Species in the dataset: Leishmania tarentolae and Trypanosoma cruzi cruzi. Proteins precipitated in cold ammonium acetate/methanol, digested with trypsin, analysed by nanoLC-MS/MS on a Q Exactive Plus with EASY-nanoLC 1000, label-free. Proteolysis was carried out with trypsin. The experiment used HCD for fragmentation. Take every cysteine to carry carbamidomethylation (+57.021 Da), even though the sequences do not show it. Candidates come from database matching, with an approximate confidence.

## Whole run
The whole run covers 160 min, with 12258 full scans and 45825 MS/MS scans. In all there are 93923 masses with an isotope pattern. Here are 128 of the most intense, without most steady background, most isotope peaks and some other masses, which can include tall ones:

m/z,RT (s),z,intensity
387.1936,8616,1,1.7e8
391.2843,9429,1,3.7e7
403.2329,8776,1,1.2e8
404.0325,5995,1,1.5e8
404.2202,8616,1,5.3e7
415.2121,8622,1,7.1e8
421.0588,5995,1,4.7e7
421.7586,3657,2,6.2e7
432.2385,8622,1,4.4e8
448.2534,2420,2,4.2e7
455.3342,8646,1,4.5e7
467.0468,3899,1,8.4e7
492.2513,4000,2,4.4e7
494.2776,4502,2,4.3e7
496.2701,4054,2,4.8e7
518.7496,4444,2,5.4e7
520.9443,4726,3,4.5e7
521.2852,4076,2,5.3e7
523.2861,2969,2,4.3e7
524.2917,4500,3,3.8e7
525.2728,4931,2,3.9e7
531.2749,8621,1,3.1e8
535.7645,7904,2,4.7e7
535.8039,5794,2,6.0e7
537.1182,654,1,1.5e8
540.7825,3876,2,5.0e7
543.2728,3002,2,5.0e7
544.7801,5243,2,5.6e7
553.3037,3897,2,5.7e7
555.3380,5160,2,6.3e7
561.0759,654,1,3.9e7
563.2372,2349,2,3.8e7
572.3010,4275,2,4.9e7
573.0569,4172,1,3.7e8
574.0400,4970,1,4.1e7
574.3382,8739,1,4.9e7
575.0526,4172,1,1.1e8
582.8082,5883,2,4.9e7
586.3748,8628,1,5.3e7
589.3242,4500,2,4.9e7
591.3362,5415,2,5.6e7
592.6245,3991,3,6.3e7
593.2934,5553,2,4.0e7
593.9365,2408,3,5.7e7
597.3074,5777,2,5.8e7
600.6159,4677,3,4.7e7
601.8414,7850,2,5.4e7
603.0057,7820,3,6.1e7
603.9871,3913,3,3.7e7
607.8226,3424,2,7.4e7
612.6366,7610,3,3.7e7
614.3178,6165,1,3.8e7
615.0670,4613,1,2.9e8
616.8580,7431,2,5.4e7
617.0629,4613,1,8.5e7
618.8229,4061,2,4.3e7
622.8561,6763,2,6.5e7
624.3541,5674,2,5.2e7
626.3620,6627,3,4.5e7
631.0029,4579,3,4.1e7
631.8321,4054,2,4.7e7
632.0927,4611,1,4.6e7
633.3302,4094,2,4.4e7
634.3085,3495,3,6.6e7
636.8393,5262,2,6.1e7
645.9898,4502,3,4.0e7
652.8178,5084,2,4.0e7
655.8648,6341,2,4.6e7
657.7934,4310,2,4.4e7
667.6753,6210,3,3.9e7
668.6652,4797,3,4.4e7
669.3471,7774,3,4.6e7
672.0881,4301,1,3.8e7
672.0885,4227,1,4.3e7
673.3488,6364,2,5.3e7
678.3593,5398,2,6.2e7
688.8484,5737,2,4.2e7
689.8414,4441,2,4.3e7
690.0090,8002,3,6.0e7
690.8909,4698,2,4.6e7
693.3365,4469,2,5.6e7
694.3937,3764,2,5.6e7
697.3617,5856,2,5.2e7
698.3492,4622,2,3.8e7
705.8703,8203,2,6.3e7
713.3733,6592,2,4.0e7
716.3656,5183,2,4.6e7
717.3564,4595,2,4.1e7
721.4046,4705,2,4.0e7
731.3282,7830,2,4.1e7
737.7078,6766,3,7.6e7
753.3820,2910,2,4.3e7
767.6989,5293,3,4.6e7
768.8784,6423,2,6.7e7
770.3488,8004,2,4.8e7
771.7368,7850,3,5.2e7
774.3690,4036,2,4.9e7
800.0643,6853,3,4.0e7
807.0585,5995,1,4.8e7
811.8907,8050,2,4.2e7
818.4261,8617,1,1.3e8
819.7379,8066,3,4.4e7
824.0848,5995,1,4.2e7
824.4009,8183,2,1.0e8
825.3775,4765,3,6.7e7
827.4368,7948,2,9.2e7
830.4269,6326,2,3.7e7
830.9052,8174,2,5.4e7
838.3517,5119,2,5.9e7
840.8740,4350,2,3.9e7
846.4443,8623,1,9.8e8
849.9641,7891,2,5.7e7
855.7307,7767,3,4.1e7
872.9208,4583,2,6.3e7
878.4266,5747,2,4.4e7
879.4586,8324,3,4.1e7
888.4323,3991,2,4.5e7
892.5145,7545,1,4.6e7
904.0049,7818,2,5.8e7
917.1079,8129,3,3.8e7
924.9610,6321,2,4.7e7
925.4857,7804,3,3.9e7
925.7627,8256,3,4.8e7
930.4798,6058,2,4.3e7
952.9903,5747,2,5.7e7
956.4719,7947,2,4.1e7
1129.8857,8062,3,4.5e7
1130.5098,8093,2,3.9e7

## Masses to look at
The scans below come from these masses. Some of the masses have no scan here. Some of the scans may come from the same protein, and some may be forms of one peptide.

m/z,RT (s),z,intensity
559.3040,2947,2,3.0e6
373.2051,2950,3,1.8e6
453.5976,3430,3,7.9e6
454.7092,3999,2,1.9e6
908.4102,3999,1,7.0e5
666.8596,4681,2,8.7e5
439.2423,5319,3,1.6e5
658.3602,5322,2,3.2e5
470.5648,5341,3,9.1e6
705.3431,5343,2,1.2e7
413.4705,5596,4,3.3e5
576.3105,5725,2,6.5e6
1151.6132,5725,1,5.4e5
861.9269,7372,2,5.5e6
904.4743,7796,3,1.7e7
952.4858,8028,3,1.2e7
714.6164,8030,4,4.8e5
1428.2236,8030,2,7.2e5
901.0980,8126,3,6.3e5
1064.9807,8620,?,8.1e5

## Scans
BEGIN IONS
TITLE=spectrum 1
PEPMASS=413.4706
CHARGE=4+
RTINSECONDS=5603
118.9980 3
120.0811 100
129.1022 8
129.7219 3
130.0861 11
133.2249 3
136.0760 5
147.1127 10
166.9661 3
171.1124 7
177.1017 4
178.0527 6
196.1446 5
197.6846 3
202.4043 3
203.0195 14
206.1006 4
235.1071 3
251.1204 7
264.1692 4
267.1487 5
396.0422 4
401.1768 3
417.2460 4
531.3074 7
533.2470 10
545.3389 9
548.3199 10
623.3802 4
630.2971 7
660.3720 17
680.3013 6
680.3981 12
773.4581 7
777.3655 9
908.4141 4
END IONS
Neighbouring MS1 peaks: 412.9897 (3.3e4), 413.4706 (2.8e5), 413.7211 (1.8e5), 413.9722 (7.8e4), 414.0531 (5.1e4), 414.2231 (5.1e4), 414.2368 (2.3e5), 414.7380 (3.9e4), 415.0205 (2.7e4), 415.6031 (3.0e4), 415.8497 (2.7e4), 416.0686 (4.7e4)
Ion assignments:
y1	147.11
y4	545.34
y5	660.37
y6	773.46
y1-H2O	129.10
y1-NH3	130.09
y4-H2O++	264.17
a2	171.11
int. DER	401.18
int. FRND	533.25
int. PFRND	630.30
int. PFRNDF	777.37
immonium F	120.08
Best match: TPFRNDFLDERLK
Probability correct: 90%
Source protein: Uncharacterized protein (LtaPh_1612200, A0A640KCQ4)

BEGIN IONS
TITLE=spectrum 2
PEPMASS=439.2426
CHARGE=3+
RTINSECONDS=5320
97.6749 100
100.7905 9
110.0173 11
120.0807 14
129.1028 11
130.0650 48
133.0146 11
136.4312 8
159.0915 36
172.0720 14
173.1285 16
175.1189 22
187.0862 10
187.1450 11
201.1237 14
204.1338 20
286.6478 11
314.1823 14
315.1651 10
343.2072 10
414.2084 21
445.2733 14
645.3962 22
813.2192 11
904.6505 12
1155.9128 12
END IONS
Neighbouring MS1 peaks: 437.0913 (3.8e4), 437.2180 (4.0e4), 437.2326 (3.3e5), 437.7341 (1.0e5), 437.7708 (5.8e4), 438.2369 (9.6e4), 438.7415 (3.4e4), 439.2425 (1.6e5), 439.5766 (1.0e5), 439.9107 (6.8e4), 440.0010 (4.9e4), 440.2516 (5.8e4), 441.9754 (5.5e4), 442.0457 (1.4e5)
Ion assignments:
y2	204.13
y4	445.27
y6	645.40
b3	414.21
y1-H2O	129.10
y3-H2O	314.18
y3-NH3	315.17
immonium W	159.09
Best match: REQWASLIQGK
Probability correct: 90%
Source protein: Uncharacterized protein (LtaPh_1612200, A0A640KCQ4)

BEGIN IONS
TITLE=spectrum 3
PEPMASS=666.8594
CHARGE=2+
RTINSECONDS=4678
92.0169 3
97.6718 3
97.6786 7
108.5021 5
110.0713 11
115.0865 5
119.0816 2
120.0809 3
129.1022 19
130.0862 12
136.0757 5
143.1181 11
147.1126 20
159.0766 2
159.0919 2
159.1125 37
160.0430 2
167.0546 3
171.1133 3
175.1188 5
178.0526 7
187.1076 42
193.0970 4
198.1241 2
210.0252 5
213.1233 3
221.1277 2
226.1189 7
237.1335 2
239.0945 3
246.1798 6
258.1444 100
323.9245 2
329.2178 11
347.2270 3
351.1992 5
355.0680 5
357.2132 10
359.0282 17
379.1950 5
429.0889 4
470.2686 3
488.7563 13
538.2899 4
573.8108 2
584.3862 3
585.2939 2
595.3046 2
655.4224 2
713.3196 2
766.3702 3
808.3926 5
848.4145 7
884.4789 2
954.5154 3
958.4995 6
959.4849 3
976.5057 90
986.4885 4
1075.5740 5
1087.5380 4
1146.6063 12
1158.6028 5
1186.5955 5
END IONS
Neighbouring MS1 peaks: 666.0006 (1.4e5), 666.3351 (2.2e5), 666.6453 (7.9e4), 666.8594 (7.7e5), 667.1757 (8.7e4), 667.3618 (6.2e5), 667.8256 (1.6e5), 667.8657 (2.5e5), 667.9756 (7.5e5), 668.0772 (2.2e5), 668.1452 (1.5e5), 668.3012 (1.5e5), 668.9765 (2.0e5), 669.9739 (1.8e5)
Ion assignments:
y1	147.11
y2	246.18
y3	347.23
y5	595.30
y7	766.37
y9	976.51
y9++	488.76
y10	1075.57
y10++	538.29
y11	1146.61
y11++	573.81
b2	187.11
b3	258.14
b4	357.21
b10	986.49
b11	1087.54
b12	1186.60
y1-H2O	129.10
y1-NH3	130.09
y3-H2O	329.22
y9-H2O	958.50
y9-NH3	959.48
a2	159.11
int. VA-CO	143.12
int. VA	171.11
Best match: SVAVPLGNPETVK with a sodium ion in place of a proton (+21.982 Da); the site is not settled
Probability correct: 90%
Source protein: Uncharacterized protein (LtaPh_1612200, A0A640KCQ4)

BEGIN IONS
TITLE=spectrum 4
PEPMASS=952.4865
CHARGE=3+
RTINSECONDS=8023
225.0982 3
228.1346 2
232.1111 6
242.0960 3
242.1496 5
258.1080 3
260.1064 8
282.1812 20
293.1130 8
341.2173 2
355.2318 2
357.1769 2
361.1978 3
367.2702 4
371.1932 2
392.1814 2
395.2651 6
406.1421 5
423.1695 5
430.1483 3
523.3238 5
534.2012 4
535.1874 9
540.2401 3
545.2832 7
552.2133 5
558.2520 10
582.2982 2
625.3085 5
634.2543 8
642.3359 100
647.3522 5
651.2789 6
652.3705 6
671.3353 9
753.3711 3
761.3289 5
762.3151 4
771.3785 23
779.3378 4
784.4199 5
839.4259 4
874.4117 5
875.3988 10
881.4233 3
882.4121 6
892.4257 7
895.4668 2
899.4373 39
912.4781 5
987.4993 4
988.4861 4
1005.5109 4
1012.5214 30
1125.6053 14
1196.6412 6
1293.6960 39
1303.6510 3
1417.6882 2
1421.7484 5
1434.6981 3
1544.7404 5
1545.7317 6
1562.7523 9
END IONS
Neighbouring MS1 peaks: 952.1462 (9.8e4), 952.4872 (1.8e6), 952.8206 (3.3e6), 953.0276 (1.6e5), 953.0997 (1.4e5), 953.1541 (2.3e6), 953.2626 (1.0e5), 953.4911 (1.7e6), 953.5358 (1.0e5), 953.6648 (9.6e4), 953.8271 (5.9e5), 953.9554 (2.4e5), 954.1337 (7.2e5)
Ion assignments:
y2	361.20
y4	545.28
y5	642.34
y6	771.38
y7	899.44
y8	1012.52
y9	1125.61
y10	1196.64
y11	1293.70
y11++	647.35
y13	1421.75
b2	260.11
b3	423.17
b4	552.21
b5	651.28
b6	779.34
b7	892.43
b8	1005.51
b12	1434.70
b14	1562.75
y5-NH3	625.31
y6-H2O	753.37
y7-H2O	881.42
y7-NH3	882.41
b2-H2O	242.10
b3-NH3	406.14
b4-H2O	534.20
b4-NH3	535.19
b5-NH3	634.25
b6-H2O	761.33
b6-NH3	762.32
b7-H2O	874.41
b7-NH3	875.40
b8-H2O	987.50
b8-NH3	988.49
b14-H2O	1544.74
b14-NH3	1545.73
a2	232.11
int. VQ	228.13
int. QI	242.15
int. QE	258.11
int. PAL	282.18
int. YE	293.11
int. VQI	341.22
int. QIL	355.23
int. EVQ	357.18
int. LQE	371.19
int. YEV	392.18
int. PALL	395.27
int. PALLQ	523.32
int. PALLQE	652.37
Best match: QMYEVQILKDADGAPALLQEPPSWR
Probability correct: 99%
Source protein: Uncharacterized protein (LtaPh_1612200, A0A640KCQ4)

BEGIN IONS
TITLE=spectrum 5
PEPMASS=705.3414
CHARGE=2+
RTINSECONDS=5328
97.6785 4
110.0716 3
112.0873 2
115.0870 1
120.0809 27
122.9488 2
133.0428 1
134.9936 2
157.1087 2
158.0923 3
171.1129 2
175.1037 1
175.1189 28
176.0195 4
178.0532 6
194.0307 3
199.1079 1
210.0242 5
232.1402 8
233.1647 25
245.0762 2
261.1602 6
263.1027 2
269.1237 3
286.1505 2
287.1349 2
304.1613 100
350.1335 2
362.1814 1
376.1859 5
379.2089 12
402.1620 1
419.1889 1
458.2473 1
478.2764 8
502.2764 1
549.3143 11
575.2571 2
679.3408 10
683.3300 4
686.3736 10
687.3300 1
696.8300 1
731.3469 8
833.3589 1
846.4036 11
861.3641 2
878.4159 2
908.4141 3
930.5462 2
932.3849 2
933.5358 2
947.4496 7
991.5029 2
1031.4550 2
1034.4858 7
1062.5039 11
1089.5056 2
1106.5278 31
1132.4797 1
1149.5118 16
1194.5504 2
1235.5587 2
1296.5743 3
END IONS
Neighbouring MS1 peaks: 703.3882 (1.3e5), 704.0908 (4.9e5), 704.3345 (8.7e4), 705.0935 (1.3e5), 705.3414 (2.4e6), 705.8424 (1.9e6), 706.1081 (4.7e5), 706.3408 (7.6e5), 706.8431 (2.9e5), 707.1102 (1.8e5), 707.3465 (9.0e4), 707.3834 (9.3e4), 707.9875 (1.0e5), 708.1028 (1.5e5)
Ion assignments:
y1	175.12
y2	304.16
y3	419.19
y5	679.34
y7	908.41
b2	199.11
b4	502.28
b6	731.35
b7	878.42
b8	991.50
b9	1106.53
b10	1235.56
y1-H2O	157.11
y1-NH3	158.09
y2-H2O	286.15
y2-NH3	287.13
y3-NH3	402.16
y9-NH3	1194.55
b9-NH3	1089.51
a2	171.11
precursor-NH3++	696.83
int. DE	245.08
int. DF	263.10
immonium R-NH3	112.09
immonium F	120.08
Best match: TPFRNDFLDER
Probability correct: 95%
Source protein: Uncharacterized protein (LtaPh_1612200, A0A640KCQ4)
Another precursor seems to contribute: LFDSTCHAVFGR (2+), giving y2 232.14, b2 261.16, b3 376.19, y3 379.21, y4 478.28, y5 549.31, y6 686.37, y7 846.40, y8 947.45, b9 1031.46, y9 1034.49, y10 1149.51, y11 1296.57

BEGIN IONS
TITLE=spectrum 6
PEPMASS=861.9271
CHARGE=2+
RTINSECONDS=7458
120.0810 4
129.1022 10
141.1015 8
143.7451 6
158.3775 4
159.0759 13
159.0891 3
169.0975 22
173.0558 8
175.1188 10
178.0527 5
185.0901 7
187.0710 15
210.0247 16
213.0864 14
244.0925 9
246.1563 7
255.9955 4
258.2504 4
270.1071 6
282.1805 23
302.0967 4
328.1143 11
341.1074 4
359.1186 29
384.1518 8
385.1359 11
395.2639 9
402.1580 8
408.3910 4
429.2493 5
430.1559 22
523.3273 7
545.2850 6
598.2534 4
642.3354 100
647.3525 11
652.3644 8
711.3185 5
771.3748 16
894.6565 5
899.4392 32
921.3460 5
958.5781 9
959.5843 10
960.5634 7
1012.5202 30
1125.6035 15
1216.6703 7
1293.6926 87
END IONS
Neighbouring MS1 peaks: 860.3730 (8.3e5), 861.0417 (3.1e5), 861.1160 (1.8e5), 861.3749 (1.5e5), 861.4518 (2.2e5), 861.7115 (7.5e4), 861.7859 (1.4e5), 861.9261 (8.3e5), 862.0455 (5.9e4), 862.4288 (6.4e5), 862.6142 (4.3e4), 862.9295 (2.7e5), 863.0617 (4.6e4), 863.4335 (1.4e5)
Against scan 4, the neutral mass is about 1132.60 Da lighter. Shared peaks include scan 4's y4, y5, y6, y7, y8, y9, y11 and y11++. Shifted by that mass: scan 4's b12 to 302.10 (b3 here), b14 to 430.16 (b5 here).
Ion assignments:
y1	175.12
y4	545.29
y5	642.34
y6	771.37
y7	899.44
y8	1012.52
y9	1125.60
y11	1293.69
y11++	647.35
b2	187.07
b3	302.10
b4	359.12
b5	430.16
b7	598.25
b4-H2O	341.11
a2	159.08
a5	402.16
int. AP-CO	141.10
int. AP	169.10
int. DG	173.06
int. PS	185.09
int. ADG	244.09
int. PAL	282.18
int. PALL	395.26
int. PALLQE	652.36
immonium W	159.09
Best match: DADGAPALLQEPPSWR
Probability correct: 99%
Source protein: Uncharacterized protein (LtaPh_1612200, A0A640KCQ4)

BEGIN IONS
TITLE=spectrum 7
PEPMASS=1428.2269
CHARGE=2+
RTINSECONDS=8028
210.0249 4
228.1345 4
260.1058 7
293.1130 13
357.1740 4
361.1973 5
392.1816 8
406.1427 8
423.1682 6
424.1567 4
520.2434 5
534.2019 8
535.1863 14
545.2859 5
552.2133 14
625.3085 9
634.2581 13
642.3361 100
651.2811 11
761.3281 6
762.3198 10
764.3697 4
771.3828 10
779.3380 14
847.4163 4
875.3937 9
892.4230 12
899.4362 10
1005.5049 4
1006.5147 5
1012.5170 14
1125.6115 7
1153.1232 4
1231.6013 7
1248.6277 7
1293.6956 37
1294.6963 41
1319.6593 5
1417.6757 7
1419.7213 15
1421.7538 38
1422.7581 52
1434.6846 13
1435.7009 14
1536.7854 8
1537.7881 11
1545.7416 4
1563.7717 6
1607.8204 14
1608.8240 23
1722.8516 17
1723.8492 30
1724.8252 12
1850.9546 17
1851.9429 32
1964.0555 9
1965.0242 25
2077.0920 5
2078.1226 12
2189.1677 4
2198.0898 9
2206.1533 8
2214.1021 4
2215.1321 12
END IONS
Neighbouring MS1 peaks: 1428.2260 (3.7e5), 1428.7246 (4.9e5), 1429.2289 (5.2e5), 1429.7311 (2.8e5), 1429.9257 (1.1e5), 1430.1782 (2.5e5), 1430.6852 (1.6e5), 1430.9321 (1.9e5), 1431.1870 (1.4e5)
The same neutral mass as scan 4, at another charge and at about the same time. The peaks in common include scan 4's y4, y5, y6, y7, y8, y9, y11 and y13.
Ion assignments:
y2	361.20
y4	545.29
y5	642.34
y6	771.38
y7	899.44
y8	1012.52
y9	1125.61
y11	1293.70
y13	1421.75
y14	1536.79
y15	1607.82
y16	1722.85
y17	1850.95
y18	1964.06
y19	2077.09
b2	260.11
b3	423.17
b4	552.21
b5	651.28
b6	779.34
b7	892.42
b8	1005.50
b10	1248.63
b11	1319.66
b12	1434.68
b20	2214.10
y5-NH3	625.31
b3-NH3	406.14
b4-H2O	534.20
b4-NH3	535.19
b5-NH3	634.26
b6-H2O	761.33
b6-NH3	762.32
b7-NH3	875.39
b10-NH3	1231.60
b12-NH3	1417.68
b14-NH3	1545.74
precursor-NH3++	1419.72
int. VQ	228.13
int. YE	293.11
int. EVQ	357.17
int. YEV	392.18
int. MYE	424.16
int. YEVQ	520.24
b8 iso1	1006.51
y11 iso1	1294.70
y13 iso1	1422.76
y14 iso1	1537.79
y15 iso1	1608.82
y16 iso1	1723.85
y17 iso1	1851.94
Best match: QMYEVQILKDADGAPALLQEPPSWR
Probability correct: 99%
Source protein: Uncharacterized protein (LtaPh_1612200, A0A640KCQ4)

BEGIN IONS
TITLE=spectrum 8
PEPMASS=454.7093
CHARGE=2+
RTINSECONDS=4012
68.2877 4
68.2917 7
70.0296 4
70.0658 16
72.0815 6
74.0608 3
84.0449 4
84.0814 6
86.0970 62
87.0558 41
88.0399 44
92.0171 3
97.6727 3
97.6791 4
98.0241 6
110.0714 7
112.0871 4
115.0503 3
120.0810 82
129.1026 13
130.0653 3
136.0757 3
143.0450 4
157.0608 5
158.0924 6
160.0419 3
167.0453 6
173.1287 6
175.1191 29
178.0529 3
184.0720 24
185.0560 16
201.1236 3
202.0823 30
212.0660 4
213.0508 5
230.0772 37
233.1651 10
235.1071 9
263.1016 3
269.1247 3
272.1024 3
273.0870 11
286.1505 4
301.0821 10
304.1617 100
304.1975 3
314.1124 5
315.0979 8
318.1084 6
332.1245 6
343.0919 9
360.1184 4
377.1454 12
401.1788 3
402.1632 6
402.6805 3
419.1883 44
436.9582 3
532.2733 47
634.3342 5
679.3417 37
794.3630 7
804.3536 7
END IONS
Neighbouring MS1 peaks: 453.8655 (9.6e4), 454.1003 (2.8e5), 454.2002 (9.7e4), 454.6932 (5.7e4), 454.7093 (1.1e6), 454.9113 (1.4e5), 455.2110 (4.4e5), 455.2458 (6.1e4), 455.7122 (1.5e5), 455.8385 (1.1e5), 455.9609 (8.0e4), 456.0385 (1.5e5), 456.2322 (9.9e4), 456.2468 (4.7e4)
Relative to scan 5, the neutral mass is about 501.26 Da lighter. Recurring here: that scan's y1, y2, y3 and y5. Shifted by that mass: that scan's b6 to 230.08 (b2 here), b7 to 377.15 (b3 here).
Ion assignments:
y1	175.12
y2	304.16
y3	419.19
y4	532.27
y5	679.34
y6	794.36
b2	230.08
b3	377.15
y1-NH3	158.09
y2-H2O	286.15
y3-H2O	401.18
y3-NH3	402.16
b2-H2O	212.07
b2-NH3	213.05
b3-NH3	360.12
a1	87.06
a2	202.08
int. DF-CO	235.11
int. DF	263.10
immonium E-H2O	84.04
immonium L/I	86.10
immonium D	88.04
immonium R-NH3	112.09
immonium F	120.08
Best match: NDFLDER
Probability correct: 99%
Source protein: Uncharacterized protein (LtaPh_1612200, A0A640KCQ4)

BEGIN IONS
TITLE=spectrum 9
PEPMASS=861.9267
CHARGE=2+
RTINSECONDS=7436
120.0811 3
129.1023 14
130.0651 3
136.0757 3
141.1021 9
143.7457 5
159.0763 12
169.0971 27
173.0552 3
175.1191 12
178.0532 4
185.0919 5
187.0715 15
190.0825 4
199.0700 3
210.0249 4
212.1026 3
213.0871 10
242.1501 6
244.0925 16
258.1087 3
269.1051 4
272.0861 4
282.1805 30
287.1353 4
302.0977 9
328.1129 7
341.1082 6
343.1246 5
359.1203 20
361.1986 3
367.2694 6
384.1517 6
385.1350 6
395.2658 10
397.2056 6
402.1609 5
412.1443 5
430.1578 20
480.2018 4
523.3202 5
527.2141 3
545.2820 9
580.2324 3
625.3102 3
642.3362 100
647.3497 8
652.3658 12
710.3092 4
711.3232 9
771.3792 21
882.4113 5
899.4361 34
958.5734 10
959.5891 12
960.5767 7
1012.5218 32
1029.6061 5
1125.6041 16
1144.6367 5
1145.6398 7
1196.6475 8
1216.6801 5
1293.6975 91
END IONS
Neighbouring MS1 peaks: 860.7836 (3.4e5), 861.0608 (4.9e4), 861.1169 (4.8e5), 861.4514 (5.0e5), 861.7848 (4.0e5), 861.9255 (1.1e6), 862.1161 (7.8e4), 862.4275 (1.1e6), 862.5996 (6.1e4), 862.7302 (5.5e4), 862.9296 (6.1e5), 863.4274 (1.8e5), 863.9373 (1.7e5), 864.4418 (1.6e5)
Same precursor as scan 6 and at about the same time. Recurring here: that scan's y4, y5, y6, y7, y8, y9, y11 and y11++.
Ion assignments:
y1	175.12
y2	361.20
y4	545.28
y5	642.34
y6	771.38
y7	899.44
y8	1012.52
y9	1125.60
y10	1196.65
y11	1293.70
y11++	647.35
b2	187.07
b3	302.10
b4	359.12
b5	430.16
b6	527.21
y5-NH3	625.31
y7-NH3	882.41
b4-H2O	341.11
b5-H2O	412.14
b7-H2O	580.23
a2	159.08
a5	402.16
int. AP-CO	141.10
int. AP	169.10
int. DG	173.06
int. PS	185.09
int. LQ	242.15
int. ADG	244.09
int. QE	258.11
int. PAL	282.18
int. PALL	395.27
int. PALLQ	523.32
int. PALLQE	652.37
Best match: DADGAPALLQEPPSWR
Probability correct: 99%
Source protein: Uncharacterized protein (LtaPh_1612200, A0A640KCQ4)

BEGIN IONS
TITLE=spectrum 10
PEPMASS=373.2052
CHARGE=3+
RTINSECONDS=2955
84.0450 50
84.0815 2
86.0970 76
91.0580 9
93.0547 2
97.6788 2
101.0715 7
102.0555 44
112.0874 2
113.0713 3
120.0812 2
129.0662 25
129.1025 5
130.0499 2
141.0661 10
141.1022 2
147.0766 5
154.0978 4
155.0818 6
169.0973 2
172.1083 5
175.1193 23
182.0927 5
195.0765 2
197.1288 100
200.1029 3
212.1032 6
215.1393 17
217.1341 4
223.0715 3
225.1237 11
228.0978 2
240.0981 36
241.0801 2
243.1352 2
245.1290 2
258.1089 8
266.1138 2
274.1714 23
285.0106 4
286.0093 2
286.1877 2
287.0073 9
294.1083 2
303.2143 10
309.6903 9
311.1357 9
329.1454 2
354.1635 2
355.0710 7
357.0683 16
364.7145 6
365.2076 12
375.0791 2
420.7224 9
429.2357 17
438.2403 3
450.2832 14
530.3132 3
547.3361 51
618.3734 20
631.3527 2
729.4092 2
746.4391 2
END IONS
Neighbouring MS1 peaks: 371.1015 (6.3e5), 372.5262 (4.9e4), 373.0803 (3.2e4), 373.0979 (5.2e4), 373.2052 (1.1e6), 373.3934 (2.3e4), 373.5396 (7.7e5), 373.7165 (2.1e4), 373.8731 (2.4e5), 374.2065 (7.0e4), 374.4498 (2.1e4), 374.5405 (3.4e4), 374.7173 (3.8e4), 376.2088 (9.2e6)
Ion assignments:
y1	175.12
y2	303.21
y3	450.28
y4	547.34
y4++	274.17
y5	618.37
y5++	309.69
y6	746.44
y7++	438.24
b2	243.14
y2-NH3	286.19
y3-NH3++	217.13
y4-NH3	530.31
y6-NH3	729.41
y6-NH3++	365.21
y7-H2O++	429.24
b2-H2O	225.12
b3-H2O	354.16
a1	102.06
a2	215.14
int. AP-CO	141.10
int. AP	169.10
int. QA-CO	172.11
int. QA	200.10
int. EQ-H2O	240.10
int. PF	245.13
int. EQ	258.11
int. EQA-H2O	311.14
int. EQA	329.15
immonium E-H2O	84.05
immonium K-NH3	84.08
immonium L/I	86.10
immonium Q	101.07
immonium R-NH3	112.09
immonium F	120.08
Best match: ELEQAPFKR
Probability correct: 99%
Source protein: Uncharacterized protein (LtaPh_1612200, A0A640KCQ4)

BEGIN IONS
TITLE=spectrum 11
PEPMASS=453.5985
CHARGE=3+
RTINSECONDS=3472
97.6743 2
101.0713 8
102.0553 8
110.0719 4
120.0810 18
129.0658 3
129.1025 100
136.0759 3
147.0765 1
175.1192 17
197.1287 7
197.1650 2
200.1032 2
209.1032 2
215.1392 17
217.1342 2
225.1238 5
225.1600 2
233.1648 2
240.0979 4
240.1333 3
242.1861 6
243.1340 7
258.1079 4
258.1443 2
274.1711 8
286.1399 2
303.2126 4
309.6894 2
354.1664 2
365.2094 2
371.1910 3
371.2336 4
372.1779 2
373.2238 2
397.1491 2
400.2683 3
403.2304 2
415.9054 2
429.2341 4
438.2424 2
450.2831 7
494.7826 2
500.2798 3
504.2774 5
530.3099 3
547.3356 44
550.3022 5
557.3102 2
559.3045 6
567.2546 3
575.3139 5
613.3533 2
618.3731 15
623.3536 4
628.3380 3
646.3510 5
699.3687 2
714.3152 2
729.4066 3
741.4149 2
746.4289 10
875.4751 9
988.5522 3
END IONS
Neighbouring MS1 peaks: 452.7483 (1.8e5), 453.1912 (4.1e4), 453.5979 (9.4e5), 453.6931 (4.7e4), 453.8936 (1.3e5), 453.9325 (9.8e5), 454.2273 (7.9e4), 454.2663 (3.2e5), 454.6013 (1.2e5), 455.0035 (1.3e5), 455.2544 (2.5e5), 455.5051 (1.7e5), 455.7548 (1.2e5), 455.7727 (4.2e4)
Relative to scan 10, the neutral mass is about 241.18 Da heavier. Shared peaks include scan 10's y2, y3, y4, y4++, y5, y5++, y6 and y7++.
Ion assignments:
y1	175.12
y2	303.21
y3	450.28
y4	547.34
y4++	274.17
y5	618.37
y5++	309.69
y6	746.43
y7	875.48
y7++	438.24
y8	988.55
y8++	494.78
y9++	559.30
y10++	623.35
y10+++	415.91
b2	242.19
b3	371.23
b5	613.35
b6	741.41
y3-NH3++	217.13
y4-NH3	530.31
y6-NH3	729.41
y6-NH3++	365.21
y7-H2O++	429.23
y9-H2O++	550.30
b2-NH3	225.16
int. QA	200.10
int. EL-CO	215.14
int. EL-H2O	225.12
int. EQ-H2O	240.10
int. KE-H2O	240.13
int. EL	243.13
int. EQ	258.11
int. KE	258.14
int. ELE-H2O	354.17
int. LEQ	371.19
int. ELE	372.18
int. PFK	373.22
immonium Q	101.07
immonium E	102.06
immonium F	120.08
Best match: LKELEQAPFKR
Probability correct: 99%
Source protein: Uncharacterized protein (LtaPh_1612200, A0A640KCQ4)

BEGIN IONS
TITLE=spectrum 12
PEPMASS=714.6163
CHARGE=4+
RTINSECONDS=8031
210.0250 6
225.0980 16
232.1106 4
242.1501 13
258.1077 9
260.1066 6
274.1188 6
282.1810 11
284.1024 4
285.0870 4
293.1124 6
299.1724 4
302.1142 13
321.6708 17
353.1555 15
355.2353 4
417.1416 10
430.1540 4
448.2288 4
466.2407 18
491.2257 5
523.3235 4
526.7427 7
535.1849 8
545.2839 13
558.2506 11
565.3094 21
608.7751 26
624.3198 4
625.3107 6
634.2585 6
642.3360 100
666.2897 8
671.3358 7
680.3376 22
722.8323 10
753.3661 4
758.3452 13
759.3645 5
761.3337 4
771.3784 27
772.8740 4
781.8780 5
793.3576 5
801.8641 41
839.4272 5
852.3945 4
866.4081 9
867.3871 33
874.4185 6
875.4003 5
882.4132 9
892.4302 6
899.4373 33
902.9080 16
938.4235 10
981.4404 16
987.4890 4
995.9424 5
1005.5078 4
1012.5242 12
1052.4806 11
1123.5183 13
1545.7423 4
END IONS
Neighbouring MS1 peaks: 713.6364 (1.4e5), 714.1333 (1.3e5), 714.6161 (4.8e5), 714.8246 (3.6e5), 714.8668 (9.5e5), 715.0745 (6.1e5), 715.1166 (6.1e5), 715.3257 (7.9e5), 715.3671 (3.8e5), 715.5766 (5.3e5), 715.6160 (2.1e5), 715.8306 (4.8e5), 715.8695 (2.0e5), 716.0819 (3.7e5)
Same neutral mass as scan 4, at another charge and at about the same time. Shared peaks include that scan's b2, b7, b8, y4, y5, y6, y7 and y8.
Ion assignments:
y3	448.23
y4	545.28
y5	642.34
y5++	321.67
y6	771.38
y7	899.44
y8	1012.52
b2	260.11
b7	892.43
b8	1005.51
b14++	781.88
y5-H2O	624.32
y5-NH3	625.31
y6-H2O	753.37
y7-NH3	882.41
b4-NH3	535.18
b5-NH3	634.26
b6-H2O	761.33
b7-H2O	874.42
b7-NH3	875.40
b8-H2O	987.49
b14-H2O++	772.87
a2	232.11
int. PAL	282.18
int. QIL	355.24
int. PALLQ	523.32
Best match: QMYEVQILKDADGAPALLQEPPSWR
Probability correct: 90%
Source protein: Uncharacterized protein (LtaPh_1612200, A0A640KCQ4)
Another precursor seems to contribute: SHQLVDWDAAMSAIDWSHCWRER (4+), giving b2 225.10, b3 353.16, b4 466.24, b5 565.31, b6 680.34, b8 981.44, b9 1052.48, b10 1123.52

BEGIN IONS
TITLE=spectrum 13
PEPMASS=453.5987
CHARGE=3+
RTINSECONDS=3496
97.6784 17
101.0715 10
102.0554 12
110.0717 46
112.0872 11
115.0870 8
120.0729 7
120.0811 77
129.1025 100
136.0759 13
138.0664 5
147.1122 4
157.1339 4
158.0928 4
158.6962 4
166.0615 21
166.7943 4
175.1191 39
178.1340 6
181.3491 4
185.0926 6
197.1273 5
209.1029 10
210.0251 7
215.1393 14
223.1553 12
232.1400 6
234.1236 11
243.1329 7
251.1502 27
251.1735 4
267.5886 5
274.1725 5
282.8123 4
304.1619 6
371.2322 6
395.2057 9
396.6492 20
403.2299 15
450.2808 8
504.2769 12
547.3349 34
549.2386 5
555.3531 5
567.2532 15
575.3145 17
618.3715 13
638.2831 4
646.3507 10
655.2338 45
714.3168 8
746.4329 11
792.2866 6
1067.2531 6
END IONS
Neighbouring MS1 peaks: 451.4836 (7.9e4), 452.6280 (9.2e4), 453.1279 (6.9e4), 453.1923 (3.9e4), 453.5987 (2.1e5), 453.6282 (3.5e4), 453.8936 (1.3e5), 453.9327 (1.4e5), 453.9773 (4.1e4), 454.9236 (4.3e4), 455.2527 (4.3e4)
Same precursor as scan 11 and at about the same time. Shared peaks include scan 11's b3, y1, y3, y4, y4++, y5 and y6.
Ion assignments:
y1	175.12
y3	450.28
y4	547.33
y4++	274.17
y5	618.37
y6	746.43
b3	371.23
y1-NH3	158.09
immonium Q	101.07
immonium E	102.06
immonium R-NH3	112.09
immonium F	120.08
Best match: LKELEQAPFKR
Probability correct: 99%
Source protein: Uncharacterized protein (LtaPh_1612200, A0A640KCQ4)

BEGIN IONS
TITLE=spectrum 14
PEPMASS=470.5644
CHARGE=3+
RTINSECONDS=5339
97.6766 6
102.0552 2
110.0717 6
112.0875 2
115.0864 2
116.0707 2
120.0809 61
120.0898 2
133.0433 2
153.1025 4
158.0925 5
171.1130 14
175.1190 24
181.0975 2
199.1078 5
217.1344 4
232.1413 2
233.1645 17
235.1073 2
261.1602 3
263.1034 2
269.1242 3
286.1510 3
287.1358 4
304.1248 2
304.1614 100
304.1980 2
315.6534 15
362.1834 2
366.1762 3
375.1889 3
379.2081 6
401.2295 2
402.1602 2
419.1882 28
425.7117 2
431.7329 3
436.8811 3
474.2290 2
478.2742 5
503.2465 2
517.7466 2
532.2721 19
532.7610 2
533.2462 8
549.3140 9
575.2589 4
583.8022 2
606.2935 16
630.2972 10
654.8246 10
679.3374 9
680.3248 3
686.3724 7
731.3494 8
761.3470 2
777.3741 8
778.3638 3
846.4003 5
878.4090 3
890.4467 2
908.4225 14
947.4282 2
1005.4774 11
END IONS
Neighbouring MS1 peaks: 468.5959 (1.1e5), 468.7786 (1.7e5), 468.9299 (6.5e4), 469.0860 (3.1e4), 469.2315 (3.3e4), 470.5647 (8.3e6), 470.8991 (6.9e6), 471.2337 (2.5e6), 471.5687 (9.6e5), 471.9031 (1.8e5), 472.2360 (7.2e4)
Same neutral mass as scan 5, at another charge and at about the same time. The peaks in common include that scan's b2, b6, b7, y1, y2, y3, y5 and y7.
Ion assignments:
y1	175.12
y2	304.16
y3	419.19
y4	532.27
y5	679.34
y7	908.42
y8++	532.76
y9++	606.29
y10++	654.82
y10+++	436.88
b2	199.11
b6	731.35
b6++	366.18
b7	878.41
y1-NH3	158.09
y2-H2O	286.15
y2-NH3	287.14
y3-NH3	402.16
b2-H2O	181.10
a2	171.11
int. FL-CO	233.16
int. DF-CO	235.11
int. FL	261.16
int. DF	263.10
int. PFR	401.23
int. FRND	533.25
int. PFRND	630.30
immonium E	102.06
immonium R-NH3	112.09
immonium F	120.08
Best match: TPFRNDFLDER
Probability correct: 99%
Source protein: Uncharacterized protein (LtaPh_1612200, A0A640KCQ4)

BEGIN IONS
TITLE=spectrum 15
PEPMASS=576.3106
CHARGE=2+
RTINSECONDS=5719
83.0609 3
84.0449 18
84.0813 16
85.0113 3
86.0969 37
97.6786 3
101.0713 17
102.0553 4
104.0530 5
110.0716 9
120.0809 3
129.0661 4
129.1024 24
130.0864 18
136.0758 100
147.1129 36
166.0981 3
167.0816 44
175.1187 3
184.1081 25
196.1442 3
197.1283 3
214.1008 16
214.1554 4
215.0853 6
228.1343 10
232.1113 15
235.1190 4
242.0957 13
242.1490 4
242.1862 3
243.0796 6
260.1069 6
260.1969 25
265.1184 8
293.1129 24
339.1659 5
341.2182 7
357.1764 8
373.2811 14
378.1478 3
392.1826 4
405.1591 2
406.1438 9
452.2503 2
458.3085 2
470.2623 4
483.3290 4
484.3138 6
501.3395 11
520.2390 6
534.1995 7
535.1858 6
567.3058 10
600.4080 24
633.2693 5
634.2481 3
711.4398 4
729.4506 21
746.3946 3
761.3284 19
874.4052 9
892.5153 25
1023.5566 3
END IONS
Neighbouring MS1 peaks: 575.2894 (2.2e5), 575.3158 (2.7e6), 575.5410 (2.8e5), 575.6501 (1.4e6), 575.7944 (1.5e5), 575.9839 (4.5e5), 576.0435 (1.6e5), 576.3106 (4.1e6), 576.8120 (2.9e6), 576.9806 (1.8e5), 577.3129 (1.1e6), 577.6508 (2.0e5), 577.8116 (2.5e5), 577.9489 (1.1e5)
Ion assignments:
y1	147.11
y2	260.20
y3	373.28
y4	501.34
y5	600.41
y6	729.45
y7	892.52
y8	1023.56
b2	260.11
y1-H2O	129.10
y1-NH3	130.09
y2-H2O	242.19
y4-H2O	483.33
y4-NH3	484.31
y6-H2O	711.44
b2-H2O	242.10
b2-NH3	243.08
b3-H2O	405.16
b3-NH3	406.14
b4-H2O	534.20
b4-NH3	535.19
b5-H2O	633.27
b5-NH3	634.25
b6-H2O	761.33
b7-H2O	874.41
a1	101.07
a2	232.11
precursor-H2O++	567.31
int. QI-CO	214.16
int. VQ	228.13
int. QI	242.15
int. YE-CO	265.12
int. YE	293.11
int. EVQ-H2O	339.17
int. VQI	341.22
int. EVQ	357.18
int. YEV	392.18
int. EVQI	470.26
int. YEVQ	520.24
immonium E-H2O	84.04
immonium K-NH3	84.08
immonium L/I	86.10
immonium E	102.06
immonium M	104.05
immonium Y	136.08
Best match: QMYEVQILK
Probability correct: 99%
Source protein: Uncharacterized protein (LtaPh_1612200, A0A640KCQ4)

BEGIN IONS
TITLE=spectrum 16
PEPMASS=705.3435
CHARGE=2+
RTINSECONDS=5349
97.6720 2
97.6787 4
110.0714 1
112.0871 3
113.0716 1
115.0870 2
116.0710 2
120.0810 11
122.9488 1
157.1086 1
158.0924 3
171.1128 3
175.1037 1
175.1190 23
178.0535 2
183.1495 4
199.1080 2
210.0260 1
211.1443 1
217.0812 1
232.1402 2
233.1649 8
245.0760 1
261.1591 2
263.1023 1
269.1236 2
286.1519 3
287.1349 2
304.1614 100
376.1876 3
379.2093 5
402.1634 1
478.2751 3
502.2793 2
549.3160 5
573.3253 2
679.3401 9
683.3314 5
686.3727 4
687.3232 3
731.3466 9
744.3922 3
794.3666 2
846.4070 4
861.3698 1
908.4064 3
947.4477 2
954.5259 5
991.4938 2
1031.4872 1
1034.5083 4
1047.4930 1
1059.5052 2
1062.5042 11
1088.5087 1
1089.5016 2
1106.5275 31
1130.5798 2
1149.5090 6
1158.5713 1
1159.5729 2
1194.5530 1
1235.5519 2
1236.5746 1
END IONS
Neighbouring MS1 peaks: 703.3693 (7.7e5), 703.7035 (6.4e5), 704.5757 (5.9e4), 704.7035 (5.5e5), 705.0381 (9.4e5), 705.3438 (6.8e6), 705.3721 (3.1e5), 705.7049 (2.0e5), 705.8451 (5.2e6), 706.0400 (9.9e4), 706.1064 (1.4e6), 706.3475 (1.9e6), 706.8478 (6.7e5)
The same neutral mass as scan 14, in a different charge state and at about the same time. The peaks in common include scan 14's b2, b6, y1, y2, y5 and y7.
Ion assignments:
y1	175.12
y2	304.16
y5	679.34
y6	794.37
y7	908.41
b2	199.11
b4	502.28
b6	731.35
b8	991.49
b9	1106.53
y1-H2O	157.11
y1-NH3	158.09
y2-H2O	286.15
y2-NH3	287.13
y3-NH3	402.16
y8-NH3	1047.49
y9-NH3	1194.55
b9-H2O	1088.51
b9-NH3	1089.50
a2	171.11
int. DE-CO	217.08
int. FL-CO	233.16
int. DE	245.08
int. FL	261.16
int. DF	263.10
int. DFL	376.19
immonium R-NH3	112.09
immonium F	120.08
Best match: TPFRNDFLDER
Probability correct: 99%
Source protein: Uncharacterized protein (LtaPh_1612200, A0A640KCQ4)
Another precursor seems to contribute: GGSSELDRSVAVPLGNPETVK (3+), giving y5 573.33, y7 744.39, y9 954.53, b11 1059.51, b12 1158.57

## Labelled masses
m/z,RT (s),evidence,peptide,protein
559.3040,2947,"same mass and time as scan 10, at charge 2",ELEQAPFKR,Uncharacterized protein (A0A640KCQ4)
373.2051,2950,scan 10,ELEQAPFKR,Uncharacterized protein (A0A640KCQ4)
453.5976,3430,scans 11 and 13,LKELEQAPFKR,Uncharacterized protein (A0A640KCQ4)
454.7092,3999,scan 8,NDFLDER,Uncharacterized protein (A0A640KCQ4)
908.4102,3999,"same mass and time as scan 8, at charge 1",NDFLDER,Uncharacterized protein (A0A640KCQ4)
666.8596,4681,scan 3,SVAVPLGNPETVK with a sodium ion in place of a proton (+21.982 Da); the site is not settled,Uncharacterized protein (A0A640KCQ4)
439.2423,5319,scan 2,REQWASLIQGK,Uncharacterized protein (A0A640KCQ4)
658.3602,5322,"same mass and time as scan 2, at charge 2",REQWASLIQGK,Uncharacterized protein (A0A640KCQ4)
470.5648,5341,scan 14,TPFRNDFLDER,Uncharacterized protein (A0A640KCQ4)
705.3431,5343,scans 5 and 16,TPFRNDFLDER,Uncharacterized protein (A0A640KCQ4)
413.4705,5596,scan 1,TPFRNDFLDERLK,Uncharacterized protein (A0A640KCQ4)
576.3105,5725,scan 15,QMYEVQILK,Uncharacterized protein (A0A640KCQ4)
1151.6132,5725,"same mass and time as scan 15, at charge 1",QMYEVQILK,Uncharacterized protein (A0A640KCQ4)
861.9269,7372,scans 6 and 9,DADGAPALLQEPPSWR,Uncharacterized protein (A0A640KCQ4)
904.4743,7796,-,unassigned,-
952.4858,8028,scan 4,QMYEVQILKDADGAPALLQEPPSWR,Uncharacterized protein (A0A640KCQ4)
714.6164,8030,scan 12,QMYEVQILKDADGAPALLQEPPSWR,Uncharacterized protein (A0A640KCQ4)
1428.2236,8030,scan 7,QMYEVQILKDADGAPALLQEPPSWR,Uncharacterized protein (A0A640KCQ4)
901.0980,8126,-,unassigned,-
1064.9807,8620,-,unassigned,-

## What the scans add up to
- Scans 1, 2, 3, 4, 5, 6, 7, 8, 9, 10, 11, 12, 13, 14, 15 and 16: 10 peptides of Uncharacterized protein (LtaPh_1612200, A0A640KCQ4). These scans cover residues 777-846 of its 1813 residues.